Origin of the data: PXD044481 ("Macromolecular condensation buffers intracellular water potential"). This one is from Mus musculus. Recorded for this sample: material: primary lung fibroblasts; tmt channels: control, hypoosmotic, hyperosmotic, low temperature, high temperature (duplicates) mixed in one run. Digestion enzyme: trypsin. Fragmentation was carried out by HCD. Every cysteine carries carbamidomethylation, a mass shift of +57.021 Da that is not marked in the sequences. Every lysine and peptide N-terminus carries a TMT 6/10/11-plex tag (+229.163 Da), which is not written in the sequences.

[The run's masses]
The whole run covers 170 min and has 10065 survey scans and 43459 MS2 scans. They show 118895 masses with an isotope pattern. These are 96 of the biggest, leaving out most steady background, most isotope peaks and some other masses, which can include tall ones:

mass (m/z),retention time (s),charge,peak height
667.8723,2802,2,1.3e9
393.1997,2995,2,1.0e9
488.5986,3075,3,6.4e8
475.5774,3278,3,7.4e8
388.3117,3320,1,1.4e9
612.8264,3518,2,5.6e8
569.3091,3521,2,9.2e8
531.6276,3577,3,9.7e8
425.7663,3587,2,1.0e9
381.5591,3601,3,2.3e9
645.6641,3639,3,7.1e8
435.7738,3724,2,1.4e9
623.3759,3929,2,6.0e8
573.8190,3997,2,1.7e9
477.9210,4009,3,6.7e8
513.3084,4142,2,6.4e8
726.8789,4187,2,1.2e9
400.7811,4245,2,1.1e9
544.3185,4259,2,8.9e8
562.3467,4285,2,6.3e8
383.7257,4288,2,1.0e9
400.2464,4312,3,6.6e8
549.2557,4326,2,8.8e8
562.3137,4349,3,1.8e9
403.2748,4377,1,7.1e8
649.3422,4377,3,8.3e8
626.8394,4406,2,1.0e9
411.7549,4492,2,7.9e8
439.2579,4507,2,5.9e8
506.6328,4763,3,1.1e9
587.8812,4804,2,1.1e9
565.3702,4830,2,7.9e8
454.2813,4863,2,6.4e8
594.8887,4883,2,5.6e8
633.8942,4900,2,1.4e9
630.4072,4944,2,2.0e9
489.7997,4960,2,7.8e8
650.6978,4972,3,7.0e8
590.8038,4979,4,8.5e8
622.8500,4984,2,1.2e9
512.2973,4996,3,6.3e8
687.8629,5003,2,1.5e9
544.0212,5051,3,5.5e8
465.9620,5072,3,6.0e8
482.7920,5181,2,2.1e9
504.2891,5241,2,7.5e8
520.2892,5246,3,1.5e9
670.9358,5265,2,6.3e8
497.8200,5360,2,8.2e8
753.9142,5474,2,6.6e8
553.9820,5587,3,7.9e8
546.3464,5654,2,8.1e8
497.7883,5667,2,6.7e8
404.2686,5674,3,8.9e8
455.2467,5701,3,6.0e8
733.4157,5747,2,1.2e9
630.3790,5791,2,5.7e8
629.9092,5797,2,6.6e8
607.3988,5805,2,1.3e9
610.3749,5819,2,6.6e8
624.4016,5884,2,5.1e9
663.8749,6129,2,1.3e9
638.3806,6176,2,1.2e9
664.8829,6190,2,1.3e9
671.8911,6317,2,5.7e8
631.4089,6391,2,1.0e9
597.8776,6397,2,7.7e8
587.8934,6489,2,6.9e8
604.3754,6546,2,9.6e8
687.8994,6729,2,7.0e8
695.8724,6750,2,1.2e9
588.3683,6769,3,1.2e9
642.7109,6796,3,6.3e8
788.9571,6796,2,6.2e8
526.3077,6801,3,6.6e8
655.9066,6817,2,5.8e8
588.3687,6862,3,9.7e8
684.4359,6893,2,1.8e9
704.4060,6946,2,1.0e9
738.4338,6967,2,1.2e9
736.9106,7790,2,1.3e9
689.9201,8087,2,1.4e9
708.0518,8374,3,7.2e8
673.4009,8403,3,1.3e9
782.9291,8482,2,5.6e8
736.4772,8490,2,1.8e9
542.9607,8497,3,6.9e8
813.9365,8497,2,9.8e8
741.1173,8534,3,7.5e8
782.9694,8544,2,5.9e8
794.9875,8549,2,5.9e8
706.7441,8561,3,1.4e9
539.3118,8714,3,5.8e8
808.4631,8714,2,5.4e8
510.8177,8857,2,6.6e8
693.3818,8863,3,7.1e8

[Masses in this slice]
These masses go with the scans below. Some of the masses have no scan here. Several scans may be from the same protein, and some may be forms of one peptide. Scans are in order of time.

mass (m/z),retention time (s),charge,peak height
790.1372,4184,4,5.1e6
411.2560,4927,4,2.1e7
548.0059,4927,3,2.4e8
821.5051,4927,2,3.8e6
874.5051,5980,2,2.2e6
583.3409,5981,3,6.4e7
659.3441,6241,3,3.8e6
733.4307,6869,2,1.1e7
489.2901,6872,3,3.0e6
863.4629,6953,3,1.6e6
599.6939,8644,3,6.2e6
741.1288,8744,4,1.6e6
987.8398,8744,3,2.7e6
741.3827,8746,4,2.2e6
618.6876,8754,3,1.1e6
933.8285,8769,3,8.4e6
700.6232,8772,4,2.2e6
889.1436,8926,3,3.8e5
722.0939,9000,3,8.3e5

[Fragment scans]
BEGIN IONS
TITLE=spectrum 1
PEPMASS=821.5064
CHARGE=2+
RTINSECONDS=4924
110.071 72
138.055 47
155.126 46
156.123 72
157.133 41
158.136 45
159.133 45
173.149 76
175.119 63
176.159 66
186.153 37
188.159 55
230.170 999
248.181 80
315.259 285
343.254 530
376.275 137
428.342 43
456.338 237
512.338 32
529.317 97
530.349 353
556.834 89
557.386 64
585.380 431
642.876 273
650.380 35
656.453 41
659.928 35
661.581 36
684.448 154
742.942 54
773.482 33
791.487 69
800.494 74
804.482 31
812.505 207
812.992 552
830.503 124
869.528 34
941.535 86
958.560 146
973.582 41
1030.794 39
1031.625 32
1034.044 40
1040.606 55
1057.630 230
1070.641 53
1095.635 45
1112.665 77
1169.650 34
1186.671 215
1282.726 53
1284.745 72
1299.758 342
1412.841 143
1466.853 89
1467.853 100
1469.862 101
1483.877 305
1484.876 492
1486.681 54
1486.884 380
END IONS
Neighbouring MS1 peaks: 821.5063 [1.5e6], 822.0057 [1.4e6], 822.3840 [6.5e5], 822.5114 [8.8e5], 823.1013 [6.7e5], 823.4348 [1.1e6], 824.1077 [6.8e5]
Sequences that fit:
#1 LLEVQGSRPGK: 0.99
Source protein: Serine/threonine-protein phosphatase PP1-alpha catalytic subunit (Ppp1ca, P62137)
Assignments:
376.28	y(1)
530.35	y(3)
773.48	y(5)
830.50	y(6)
958.56	y(7)
1057.63	y(8)
529.32	y(8)++
1186.67	y(9)
1299.76	y(10)
650.38	y(10)++
343.25	b(1)
456.34	b(2)
585.38	b(3)
684.45	b(4)
812.51	b(5)
869.53	b(6)
1112.67	b(8)
556.83	b(8)++
512.34	y(3)-H2O
941.54	y(7)-NH3
1040.61	y(8)-NH3
1169.65	y(9)-NH3
1282.73	y(10)-NH3
1095.64	b(8)-NH3
315.26	a(1)
428.34	a(2)
557.39	a(3)
656.45	a(4)
812.99	prec-NH3++
230.17	tag ion

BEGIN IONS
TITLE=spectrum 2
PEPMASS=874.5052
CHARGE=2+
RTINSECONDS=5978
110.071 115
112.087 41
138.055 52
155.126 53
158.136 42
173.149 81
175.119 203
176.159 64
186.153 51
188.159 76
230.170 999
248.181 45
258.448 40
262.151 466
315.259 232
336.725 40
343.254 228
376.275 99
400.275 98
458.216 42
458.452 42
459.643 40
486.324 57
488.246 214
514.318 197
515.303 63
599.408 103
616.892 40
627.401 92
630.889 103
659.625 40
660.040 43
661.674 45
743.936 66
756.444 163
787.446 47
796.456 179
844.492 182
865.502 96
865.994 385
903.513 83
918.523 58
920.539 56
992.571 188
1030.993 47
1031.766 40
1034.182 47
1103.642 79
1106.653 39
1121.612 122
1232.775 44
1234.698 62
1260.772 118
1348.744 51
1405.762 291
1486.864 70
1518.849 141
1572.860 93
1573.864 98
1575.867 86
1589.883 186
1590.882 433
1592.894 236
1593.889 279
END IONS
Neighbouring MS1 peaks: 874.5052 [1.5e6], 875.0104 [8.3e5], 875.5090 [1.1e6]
Sequences that fit:
#1 LGNIEFKPESR: 0.99
Source protein: Unconventional myosin-Ib (Myo1b, P46735)
Assignments:
175.12	y(1)
262.15	y(2)
488.25	y(4)
992.57	y(6)
1121.61	y(7)
1234.70	y(8)
1348.74	y(9)
1405.76	y(10)
343.25	b(1)
400.28	b(2)
514.32	b(3)
627.40	b(4)
756.44	b(5)
903.51	b(6)
1260.77	b(7)
630.89	b(7)++
1486.86	b(9)
743.94	b(9)++
787.45	b(10)++
315.26	a(1)
486.32	a(3)
599.41	a(4)
1232.78	a(7)
865.50	prec-H2O++
865.99	prec-NH3++
112.09	imm R-NH3
230.17	tag ion

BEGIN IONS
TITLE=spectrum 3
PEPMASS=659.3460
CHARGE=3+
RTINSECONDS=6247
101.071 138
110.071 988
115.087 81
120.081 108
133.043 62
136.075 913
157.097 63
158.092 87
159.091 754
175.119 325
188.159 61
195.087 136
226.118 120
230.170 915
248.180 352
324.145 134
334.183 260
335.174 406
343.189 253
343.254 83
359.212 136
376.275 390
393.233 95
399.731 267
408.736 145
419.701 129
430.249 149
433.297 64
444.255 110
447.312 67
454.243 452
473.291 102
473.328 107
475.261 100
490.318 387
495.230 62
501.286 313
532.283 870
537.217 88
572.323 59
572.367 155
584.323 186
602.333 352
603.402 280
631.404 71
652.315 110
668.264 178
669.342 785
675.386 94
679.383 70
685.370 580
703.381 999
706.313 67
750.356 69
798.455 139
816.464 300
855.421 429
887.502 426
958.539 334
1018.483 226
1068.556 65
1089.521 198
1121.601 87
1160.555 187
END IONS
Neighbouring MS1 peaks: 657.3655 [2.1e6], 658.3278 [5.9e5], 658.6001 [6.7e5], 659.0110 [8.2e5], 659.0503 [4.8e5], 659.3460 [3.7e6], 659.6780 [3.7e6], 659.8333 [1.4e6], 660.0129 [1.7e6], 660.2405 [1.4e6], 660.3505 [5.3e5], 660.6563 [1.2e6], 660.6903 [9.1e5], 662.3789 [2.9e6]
Sequences that fit:
#1 EAATTIAAYWHGTQAR: 0.99
Source protein: Unconventional myosin-Ib (Myo1b, P46735)
Assignments:
175.12	y(1)
475.26	y(4)
532.28	y(5)
669.34	y(6)
335.17	y(6)++
855.42	y(7)
1018.48	y(8)
1089.52	y(9)
1160.56	y(10)
359.21	b(1)
430.25	b(2)
501.29	b(3)
602.33	b(4)
703.38	b(5)
816.46	b(6)
887.50	b(7)
958.54	b(8)
1121.60	b(9)
158.09	y(1)-NH3
652.32	y(6)-NH3
419.70	y(7)-NH3++
584.32	b(4)-H2O
685.37	b(5)-H2O
798.46	b(6)-H2O
473.29	a(3)
675.39	a(5)
195.09	HG internal
324.15	WH internal
101.07	imm Q
110.07	imm H
136.08	imm Y
159.09	imm W
230.17	tag ion

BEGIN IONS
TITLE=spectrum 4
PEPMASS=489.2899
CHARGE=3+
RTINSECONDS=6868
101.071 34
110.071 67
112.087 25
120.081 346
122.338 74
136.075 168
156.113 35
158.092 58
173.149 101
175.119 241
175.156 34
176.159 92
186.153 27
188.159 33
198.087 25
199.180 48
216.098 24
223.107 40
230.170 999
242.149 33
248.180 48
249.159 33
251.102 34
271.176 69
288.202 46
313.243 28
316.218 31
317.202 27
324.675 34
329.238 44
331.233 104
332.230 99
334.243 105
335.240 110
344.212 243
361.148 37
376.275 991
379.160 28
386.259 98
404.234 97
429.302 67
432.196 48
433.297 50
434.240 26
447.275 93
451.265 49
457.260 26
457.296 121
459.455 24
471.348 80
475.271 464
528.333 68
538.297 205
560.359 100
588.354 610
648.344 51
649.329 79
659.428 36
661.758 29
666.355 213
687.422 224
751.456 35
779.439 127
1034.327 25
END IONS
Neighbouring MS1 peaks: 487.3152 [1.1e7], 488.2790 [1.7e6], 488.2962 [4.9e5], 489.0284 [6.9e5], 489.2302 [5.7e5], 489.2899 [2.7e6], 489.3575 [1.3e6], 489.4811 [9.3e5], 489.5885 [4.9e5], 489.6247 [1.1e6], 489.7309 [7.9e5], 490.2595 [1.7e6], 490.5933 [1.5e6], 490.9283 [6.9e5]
Sequences that fit:
#1 SSALVIQSYIR: 0.99
Source protein: Unconventional myosin-Ib (Myo1b, P46735)
Assignments:
175.12	y(1)
288.20	y(2)
451.27	y(3)
538.30	y(4)
666.36	y(5)
779.44	y(6)
317.20	b(1)
404.23	b(2)
475.27	b(3)
588.35	b(4)
687.42	b(5)
158.09	y(1)-NH3
271.18	y(2)-NH3
434.24	y(3)-NH3
648.34	y(5)-H2O
649.33	y(5)-NH3
324.68	y(5)-H2O++
457.26	b(3)-H2O
447.28	a(3)
560.36	a(4)
659.43	a(5)
361.15	QSY-H2O internal
379.16	QSY internal
101.07	imm Q
112.09	imm R-NH3
136.08	imm Y
230.17	tag ion

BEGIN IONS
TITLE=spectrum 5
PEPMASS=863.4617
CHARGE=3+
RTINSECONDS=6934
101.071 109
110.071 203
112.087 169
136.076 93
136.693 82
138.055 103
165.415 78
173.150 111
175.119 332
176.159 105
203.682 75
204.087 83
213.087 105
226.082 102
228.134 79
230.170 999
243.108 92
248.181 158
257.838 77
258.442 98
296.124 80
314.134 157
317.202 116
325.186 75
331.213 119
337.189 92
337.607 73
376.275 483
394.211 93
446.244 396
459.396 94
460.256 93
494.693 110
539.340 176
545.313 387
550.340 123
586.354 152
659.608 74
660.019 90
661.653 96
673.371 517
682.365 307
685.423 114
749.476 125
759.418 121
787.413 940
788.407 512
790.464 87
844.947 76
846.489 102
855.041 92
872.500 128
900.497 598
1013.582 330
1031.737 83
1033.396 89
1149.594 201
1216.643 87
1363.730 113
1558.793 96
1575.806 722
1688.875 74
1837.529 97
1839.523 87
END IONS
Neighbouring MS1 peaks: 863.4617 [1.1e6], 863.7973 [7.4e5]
Sequences that fit:
#1 SEVQNLLPDTITEEEKER: 0.99
Source protein: Serine/threonine-protein kinase SMG1 (Smg1, Q8BKX6)
Assignments:
175.12	y(1)
331.21	y(3)++
790.46	y(4)
460.26	y(5)++
1149.59	y(7)
1363.73	y(9)
682.37	y(9)++
1575.81	y(11)
788.41	y(11)++
1688.88	y(12)
844.95	y(12)++
317.20	b(1)
446.24	b(2)
545.31	b(3)
673.37	b(4)
787.41	b(5)
900.50	b(6)
1013.58	b(7)
759.42	a(5)
872.50	a(6)
213.09	PD internal
228.13	VQ internal
243.11	QN internal
296.12	PDT-H2O internal
314.13	PDT internal
101.07	imm Q
112.09	imm R-NH3
230.17	tag ion

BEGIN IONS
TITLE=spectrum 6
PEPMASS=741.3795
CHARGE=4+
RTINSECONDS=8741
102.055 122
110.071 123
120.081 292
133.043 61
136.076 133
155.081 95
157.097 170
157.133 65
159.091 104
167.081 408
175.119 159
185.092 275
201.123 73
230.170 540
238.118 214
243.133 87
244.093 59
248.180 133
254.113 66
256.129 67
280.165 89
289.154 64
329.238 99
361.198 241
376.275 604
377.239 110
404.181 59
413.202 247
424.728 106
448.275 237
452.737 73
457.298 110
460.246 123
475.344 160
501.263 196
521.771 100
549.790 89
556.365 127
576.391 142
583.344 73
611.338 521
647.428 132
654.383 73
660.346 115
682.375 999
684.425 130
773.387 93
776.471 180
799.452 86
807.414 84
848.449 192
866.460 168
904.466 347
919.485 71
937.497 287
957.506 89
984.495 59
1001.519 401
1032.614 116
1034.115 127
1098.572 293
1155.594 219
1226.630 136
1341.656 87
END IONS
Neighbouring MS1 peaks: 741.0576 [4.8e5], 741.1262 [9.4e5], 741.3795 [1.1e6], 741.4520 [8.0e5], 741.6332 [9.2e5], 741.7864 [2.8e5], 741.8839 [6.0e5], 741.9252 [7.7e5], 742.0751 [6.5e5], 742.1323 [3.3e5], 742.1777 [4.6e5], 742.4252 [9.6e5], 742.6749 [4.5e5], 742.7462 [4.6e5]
Sequences that fit:
#1 FAYAPSALEGSPSLDAGPPPFGLEWR via the M+1 peak: 0.99
Source protein: Tapasin (Tapbp, Q9R233)
Assignments:
175.12	y(1)
361.20	y(2)
660.35	y(5)
807.41	y(6)
904.47	y(7)
452.74	y(7)++
1001.52	y(8)
501.26	y(8)++
1098.57	y(9)
549.79	y(9)++
1155.59	y(10)
1226.63	y(11)
1341.66	y(12)
377.24	b(1)
448.28	b(2)
611.34	b(3)
682.38	b(4)
866.46	b(6)
937.50	b(7)
984.50	y(8)-NH3
848.45	b(6)-H2O
919.49	b(7)-H2O
583.34	a(3)
654.38	a(4)
155.08	GP internal
157.10	PS-CO internal
167.08	PS-H2O internal
185.09	PS internal
201.12	SL internal
238.12	APS-H2O internal
243.13	LE internal
244.09	DAG internal
256.13	APS internal
413.20	PSLD internal
102.06	imm E
120.08	imm F
136.08	imm Y
159.09	imm W
230.17	tag ion

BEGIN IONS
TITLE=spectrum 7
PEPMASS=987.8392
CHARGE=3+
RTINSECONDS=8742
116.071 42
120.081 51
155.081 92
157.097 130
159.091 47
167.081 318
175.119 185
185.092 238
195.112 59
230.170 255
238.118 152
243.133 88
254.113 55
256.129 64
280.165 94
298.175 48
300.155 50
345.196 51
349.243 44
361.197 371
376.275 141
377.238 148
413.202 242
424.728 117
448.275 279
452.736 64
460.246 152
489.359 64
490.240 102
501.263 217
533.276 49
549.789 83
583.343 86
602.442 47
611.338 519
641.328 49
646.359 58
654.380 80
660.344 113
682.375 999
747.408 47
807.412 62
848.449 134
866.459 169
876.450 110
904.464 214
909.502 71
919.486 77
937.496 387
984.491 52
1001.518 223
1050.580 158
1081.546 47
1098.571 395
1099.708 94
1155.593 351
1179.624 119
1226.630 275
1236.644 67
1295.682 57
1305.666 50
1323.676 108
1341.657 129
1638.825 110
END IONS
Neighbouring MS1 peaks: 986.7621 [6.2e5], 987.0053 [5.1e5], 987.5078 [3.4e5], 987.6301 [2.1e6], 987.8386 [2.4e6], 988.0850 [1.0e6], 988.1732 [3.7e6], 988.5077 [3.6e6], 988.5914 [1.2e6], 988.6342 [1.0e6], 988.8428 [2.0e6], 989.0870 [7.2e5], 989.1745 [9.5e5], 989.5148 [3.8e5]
Sequences that fit:
#1 FAYAPSALEGSPSLDAGPPPFGLEWR: 0.99
Source protein: Tapasin (Tapbp, Q9R233)
Assignments:
175.12	y(1)
361.20	y(2)
490.24	y(3)
660.34	y(5)
807.41	y(6)
904.46	y(7)
452.74	y(7)++
1001.52	y(8)
501.26	y(8)++
1098.57	y(9)
549.79	y(9)++
1155.59	y(10)
1226.63	y(11)
1341.66	y(12)
1638.83	y(15)
377.24	b(1)
448.28	b(2)
611.34	b(3)
682.38	b(4)
866.46	b(6)
937.50	b(7)
1050.58	b(8)
1179.62	b(9)
1236.64	b(10)
1323.68	b(11)
984.49	y(8)-NH3
1081.55	y(9)-NH3
848.45	b(6)-H2O
919.49	b(7)-H2O
1305.67	b(11)-H2O
349.24	a(1)
583.34	a(3)
654.38	a(4)
909.50	a(7)
1295.68	a(11)
155.08	GP internal
157.10	PS-CO internal
167.08	PS-H2O internal
185.09	PS internal
195.11	PP internal
238.12	APS-H2O internal
243.13	LE internal
256.13	APS internal
280.17	PSL-H2O internal
298.18	PSL internal
300.16	LEG internal
413.20	PSLD internal
641.33	PPFGLE internal
120.08	imm F
159.09	imm W
230.17	tag ion

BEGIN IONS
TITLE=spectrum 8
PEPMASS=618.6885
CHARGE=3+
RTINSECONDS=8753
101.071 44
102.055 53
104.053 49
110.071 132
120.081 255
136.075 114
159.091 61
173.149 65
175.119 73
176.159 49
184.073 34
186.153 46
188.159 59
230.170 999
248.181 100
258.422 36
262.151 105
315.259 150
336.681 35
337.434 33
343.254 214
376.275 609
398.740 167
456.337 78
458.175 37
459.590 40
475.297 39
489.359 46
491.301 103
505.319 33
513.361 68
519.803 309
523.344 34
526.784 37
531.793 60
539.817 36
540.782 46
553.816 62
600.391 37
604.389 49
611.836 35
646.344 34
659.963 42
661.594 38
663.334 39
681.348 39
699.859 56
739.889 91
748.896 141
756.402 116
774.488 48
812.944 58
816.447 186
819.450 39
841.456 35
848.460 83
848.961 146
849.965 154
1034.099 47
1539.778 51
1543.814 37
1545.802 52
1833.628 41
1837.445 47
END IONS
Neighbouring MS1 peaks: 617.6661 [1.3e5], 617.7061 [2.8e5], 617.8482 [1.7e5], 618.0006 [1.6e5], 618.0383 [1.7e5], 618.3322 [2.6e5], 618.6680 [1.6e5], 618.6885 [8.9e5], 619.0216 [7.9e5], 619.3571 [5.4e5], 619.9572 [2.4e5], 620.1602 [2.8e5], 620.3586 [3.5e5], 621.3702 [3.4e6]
Sequences that fit:
#1 LLGMGDIEGLIDK and a sodium ion in place of a proton (+21.982 Da), position not fixed by the fragments: 0.90
Source protein: Signal recognition particle subunit SRP54 (Srp54, P14576)
Assignments:
376.28	y(1)
491.30	y(2)
604.39	y(3)
774.49	y(5)
519.80	y(7)++
699.86	y(11)++
756.40	y(12)++
343.25	b(1)
456.34	b(2)
513.36	b(3)
816.45	b(6)
315.26	a(1)
104.05	imm M
230.17	tag ion

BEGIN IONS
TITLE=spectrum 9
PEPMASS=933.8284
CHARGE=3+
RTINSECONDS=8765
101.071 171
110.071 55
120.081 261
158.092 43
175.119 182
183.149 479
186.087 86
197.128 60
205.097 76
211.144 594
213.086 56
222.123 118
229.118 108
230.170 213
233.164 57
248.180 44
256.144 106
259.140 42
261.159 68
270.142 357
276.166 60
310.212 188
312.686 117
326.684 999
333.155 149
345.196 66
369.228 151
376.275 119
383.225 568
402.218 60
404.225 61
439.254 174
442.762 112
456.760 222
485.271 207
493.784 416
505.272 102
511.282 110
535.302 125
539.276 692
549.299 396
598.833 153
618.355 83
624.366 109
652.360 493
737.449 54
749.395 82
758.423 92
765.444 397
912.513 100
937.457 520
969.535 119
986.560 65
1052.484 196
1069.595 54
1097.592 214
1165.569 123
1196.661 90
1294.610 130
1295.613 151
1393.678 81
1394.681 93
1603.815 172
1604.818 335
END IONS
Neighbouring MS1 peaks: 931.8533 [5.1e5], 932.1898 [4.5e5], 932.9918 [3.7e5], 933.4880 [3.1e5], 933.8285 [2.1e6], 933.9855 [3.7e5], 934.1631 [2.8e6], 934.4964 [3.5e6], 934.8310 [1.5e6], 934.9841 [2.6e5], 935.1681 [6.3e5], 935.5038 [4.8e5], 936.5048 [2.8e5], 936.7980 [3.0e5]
Sequences that fit:
#1 DGHLLFGQVPLVEIDGMMLTQTR: 0.99
Source protein: Glutathione S-transferase A4 (Gsta4, P24472)
Assignments:
175.12	y(1)
276.17	y(2)
404.23	y(3)
505.27	y(4)
618.36	y(5)
749.40	y(6)
937.46	y(8)
1052.48	y(9)
1165.57	y(10)
1294.61	y(11)
1393.68	y(12)
1603.82	y(14)
345.20	b(1)
402.22	b(2)
539.28	b(3)
270.14	b(3)++
652.36	b(4)
326.68	b(4)++
765.44	b(5)
383.23	b(5)++
912.51	b(6)
456.76	b(6)++
969.54	b(7)
485.27	b(7)++
1097.59	b(8)
549.30	b(8)++
1196.66	b(9)
598.83	b(9)++
158.09	y(1)-NH3
259.14	y(2)-NH3
511.28	a(3)
624.37	a(4)
737.45	a(5)
1069.60	a(8)
183.15	PL-CO internal
186.09	GQ internal
197.13	VP internal
205.10	FG internal
211.14	PL internal
229.12	VE internal
233.16	LF-CO internal
261.16	LF internal
310.21	VPL internal
333.16	FGQ internal
439.25	PLVE internal
101.07	imm Q
110.07	imm H
120.08	imm F
230.17	tag ion
1295.61	y(11) 13C
1394.68	y(12) 13C

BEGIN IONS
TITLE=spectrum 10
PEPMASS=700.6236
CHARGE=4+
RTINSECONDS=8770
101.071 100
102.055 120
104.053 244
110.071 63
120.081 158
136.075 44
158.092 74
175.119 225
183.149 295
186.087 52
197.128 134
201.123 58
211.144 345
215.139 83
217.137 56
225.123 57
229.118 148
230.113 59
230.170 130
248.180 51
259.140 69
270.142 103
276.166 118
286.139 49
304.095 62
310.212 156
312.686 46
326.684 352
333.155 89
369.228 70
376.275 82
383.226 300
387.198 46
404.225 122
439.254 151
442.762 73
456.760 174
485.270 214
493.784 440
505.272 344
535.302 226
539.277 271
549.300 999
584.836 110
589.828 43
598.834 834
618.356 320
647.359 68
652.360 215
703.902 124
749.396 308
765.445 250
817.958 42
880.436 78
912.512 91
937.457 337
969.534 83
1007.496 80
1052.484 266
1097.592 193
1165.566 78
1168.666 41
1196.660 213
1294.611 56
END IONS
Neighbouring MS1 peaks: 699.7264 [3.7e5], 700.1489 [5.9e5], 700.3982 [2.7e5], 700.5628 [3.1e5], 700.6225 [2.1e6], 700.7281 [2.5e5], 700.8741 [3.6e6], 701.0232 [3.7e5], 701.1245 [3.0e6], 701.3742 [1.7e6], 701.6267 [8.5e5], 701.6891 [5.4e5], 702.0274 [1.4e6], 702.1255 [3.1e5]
Same neutral mass as scan 9, in a different charge state and at about the same time. The peaks in common include scan 9's y(3), y(4), y(5), y(6), y(8), y(9), y(10) and y(11).
Sequences that fit:
#1 DGHLLFGQVPLVEIDGMMLTQTR: 0.99
Source protein: Glutathione S-transferase A4 (Gsta4, P24472)
Assignments:
175.12	y(1)
276.17	y(2)
404.23	y(3)
505.27	y(4)
618.36	y(5)
749.40	y(6)
880.44	y(7)
937.46	y(8)
1052.48	y(9)
1165.57	y(10)
1294.61	y(11)
539.28	b(3)
270.14	b(3)++
652.36	b(4)
326.68	b(4)++
765.45	b(5)
383.23	b(5)++
912.51	b(6)
456.76	b(6)++
969.53	b(7)
485.27	b(7)++
1097.59	b(8)
549.30	b(8)++
1196.66	b(9)
598.83	b(9)++
647.36	b(10)++
703.90	b(11)++
817.96	b(13)++
158.09	y(1)-NH3
259.14	y(2)-NH3
387.20	y(3)-NH3
589.83	b(9)-H2O++
1168.67	a(9)
183.15	PL-CO internal
186.09	GQ internal
197.13	VP internal
201.12	VE-CO internal
211.14	PL internal
215.14	LT internal
229.12	VE internal
230.11	TQ internal
286.14	IDG internal
304.10	DGM internal
310.21	VPL internal
333.16	FGQ internal
439.25	PLVE internal
101.07	imm Q
102.06	imm E
104.05	imm M
110.07	imm H
120.08	imm F
230.17	tag ion

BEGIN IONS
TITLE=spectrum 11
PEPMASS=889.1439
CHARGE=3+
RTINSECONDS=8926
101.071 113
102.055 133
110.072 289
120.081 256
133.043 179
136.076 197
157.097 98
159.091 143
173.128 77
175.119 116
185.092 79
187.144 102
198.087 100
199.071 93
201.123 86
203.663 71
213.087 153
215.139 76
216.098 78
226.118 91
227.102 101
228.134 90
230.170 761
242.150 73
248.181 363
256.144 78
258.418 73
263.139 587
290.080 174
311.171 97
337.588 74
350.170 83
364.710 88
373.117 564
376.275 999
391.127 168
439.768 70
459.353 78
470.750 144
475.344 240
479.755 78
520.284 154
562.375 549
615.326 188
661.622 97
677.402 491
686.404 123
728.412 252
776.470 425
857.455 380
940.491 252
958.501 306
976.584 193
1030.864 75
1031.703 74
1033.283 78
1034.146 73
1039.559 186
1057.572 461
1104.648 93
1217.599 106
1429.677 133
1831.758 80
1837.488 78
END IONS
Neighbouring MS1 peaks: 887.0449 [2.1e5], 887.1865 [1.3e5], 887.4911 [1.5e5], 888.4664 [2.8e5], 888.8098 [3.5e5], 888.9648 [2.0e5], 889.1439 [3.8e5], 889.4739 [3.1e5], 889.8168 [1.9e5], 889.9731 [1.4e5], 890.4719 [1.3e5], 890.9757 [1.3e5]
Sequences that fit:
#1 EQQIETVCETIQSLVDSVK via the M+1 peak: 0.99
Source protein: Serine/threonine-protein kinase SMG1 (Smg1, Q8BKX6)
Assignments:
376.28	y(1)
475.34	y(2)
562.38	y(3)
677.40	y(4)
776.47	y(5)
976.58	y(7)
1104.65	y(8)
615.33	b(3)
728.41	b(4)
857.46	b(5)
958.50	b(6)
1057.57	b(7)
1217.60	b(8)
940.49	b(6)-H2O
1039.56	b(7)-H2O
1429.68	b(10)-H2O
173.13	TV-CO internal
187.14	TI-CO internal
198.09	QS-H2O internal
201.12	TV internal
215.14	TI internal
216.10	QS internal
242.15	QI internal
290.08	CE internal
373.12	CET-H2O internal
391.13	CET internal
101.07	imm Q
102.06	imm E
133.04	imm C(cam)
230.17	tag ion

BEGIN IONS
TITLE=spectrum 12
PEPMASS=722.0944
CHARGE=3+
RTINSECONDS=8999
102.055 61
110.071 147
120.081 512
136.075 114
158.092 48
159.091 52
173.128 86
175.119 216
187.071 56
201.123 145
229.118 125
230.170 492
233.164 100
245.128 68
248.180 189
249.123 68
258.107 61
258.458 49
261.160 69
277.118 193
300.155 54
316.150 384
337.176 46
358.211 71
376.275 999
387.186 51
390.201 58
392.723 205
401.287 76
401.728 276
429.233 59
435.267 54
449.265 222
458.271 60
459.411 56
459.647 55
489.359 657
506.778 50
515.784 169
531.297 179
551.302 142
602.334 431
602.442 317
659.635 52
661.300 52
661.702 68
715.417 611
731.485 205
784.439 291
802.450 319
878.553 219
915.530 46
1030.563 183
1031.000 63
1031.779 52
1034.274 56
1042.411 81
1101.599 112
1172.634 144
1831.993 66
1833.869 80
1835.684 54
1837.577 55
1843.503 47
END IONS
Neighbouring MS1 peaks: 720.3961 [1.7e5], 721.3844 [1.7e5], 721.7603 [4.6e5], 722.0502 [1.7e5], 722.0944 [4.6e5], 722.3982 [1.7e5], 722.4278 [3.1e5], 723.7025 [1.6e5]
Sequences that fit:
#1 TAEALSLDAALFELIK via the M+1 peak: 0.99
Source protein: Serine/threonine-protein kinase SMG1 (Smg1, Q8BKX6)
Assignments:
376.28	y(1)
489.36	y(2)
602.44	y(3)
731.49	y(4)
878.55	y(5)
531.30	b(3)
602.33	b(4)
715.42	b(5)
802.45	b(6)
915.53	b(7)
1030.56	b(8)
1101.60	b(9)
1172.63	b(10)
784.44	b(6)-H2O
173.13	LS-CO internal
187.07	DA internal
201.12	LS internal
229.12	LD internal
233.16	LF-CO internal
249.12	FE-CO internal
258.11	DAA internal
261.16	LF internal
277.12	FE internal
300.16	LDA internal
316.15	SLD internal
387.19	SLDA internal
390.20	LFE internal
429.23	LSLD internal
102.06	imm E
120.08	imm F
230.17	tag ion

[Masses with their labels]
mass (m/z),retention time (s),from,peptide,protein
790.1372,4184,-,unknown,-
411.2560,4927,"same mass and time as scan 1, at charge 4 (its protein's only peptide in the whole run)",LLEVQGSRPGK,Ppp1ca (rests on one peptide)
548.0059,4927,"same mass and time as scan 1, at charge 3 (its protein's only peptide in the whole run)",LLEVQGSRPGK,Ppp1ca (rests on one peptide)
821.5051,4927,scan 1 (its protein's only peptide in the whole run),LLEVQGSRPGK,Ppp1ca (rests on one peptide)
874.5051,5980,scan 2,LGNIEFKPESR,Myo1b
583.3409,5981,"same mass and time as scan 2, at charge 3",LGNIEFKPESR,Myo1b
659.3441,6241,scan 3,EAATTIAAYWHGTQAR,Myo1b
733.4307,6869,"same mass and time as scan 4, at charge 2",SSALVIQSYIR,Myo1b
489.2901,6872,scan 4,SSALVIQSYIR,Myo1b
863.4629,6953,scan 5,SEVQNLLPDTITEEEKER,Smg1
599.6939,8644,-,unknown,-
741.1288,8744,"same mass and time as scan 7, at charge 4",FAYAPSALEGSPSLDAGPPPFGLEWR,Tapbp
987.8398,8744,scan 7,FAYAPSALEGSPSLDAGPPPFGLEWR,Tapbp
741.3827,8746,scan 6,FAYAPSALEGSPSLDAGPPPFGLEWR via the M+1 peak,Tapbp
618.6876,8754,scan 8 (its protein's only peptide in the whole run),LLGMGDIEGLIDK with a sodium ion in place of a proton (+21.982 Da); the site is not settled,Srp54 (rests on one peptide)
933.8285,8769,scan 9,DGHLLFGQVPLVEIDGMMLTQTR,Gsta4
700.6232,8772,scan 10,DGHLLFGQVPLVEIDGMMLTQTR,Gsta4
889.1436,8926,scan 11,EQQIETVCETIQSLVDSVK via the M+1 peak,Smg1
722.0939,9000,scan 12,TAEALSLDAALFELIK via the M+1 peak,Smg1

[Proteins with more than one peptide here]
- Scans 2, 3 and 4: 3 peptides of Unconventional myosin-Ib (Myo1b, P46735). These scans cover residues 281-291, 752-762 and 781-796 of its 1107 residues.
- Scans 5, 11 and 12: 3 peptides of Serine/threonine-protein kinase SMG1 (Smg1, Q8BKX6). These scans cover residues 1649-1666, 3313-3328 and 3391-3409 of its 3658 residues.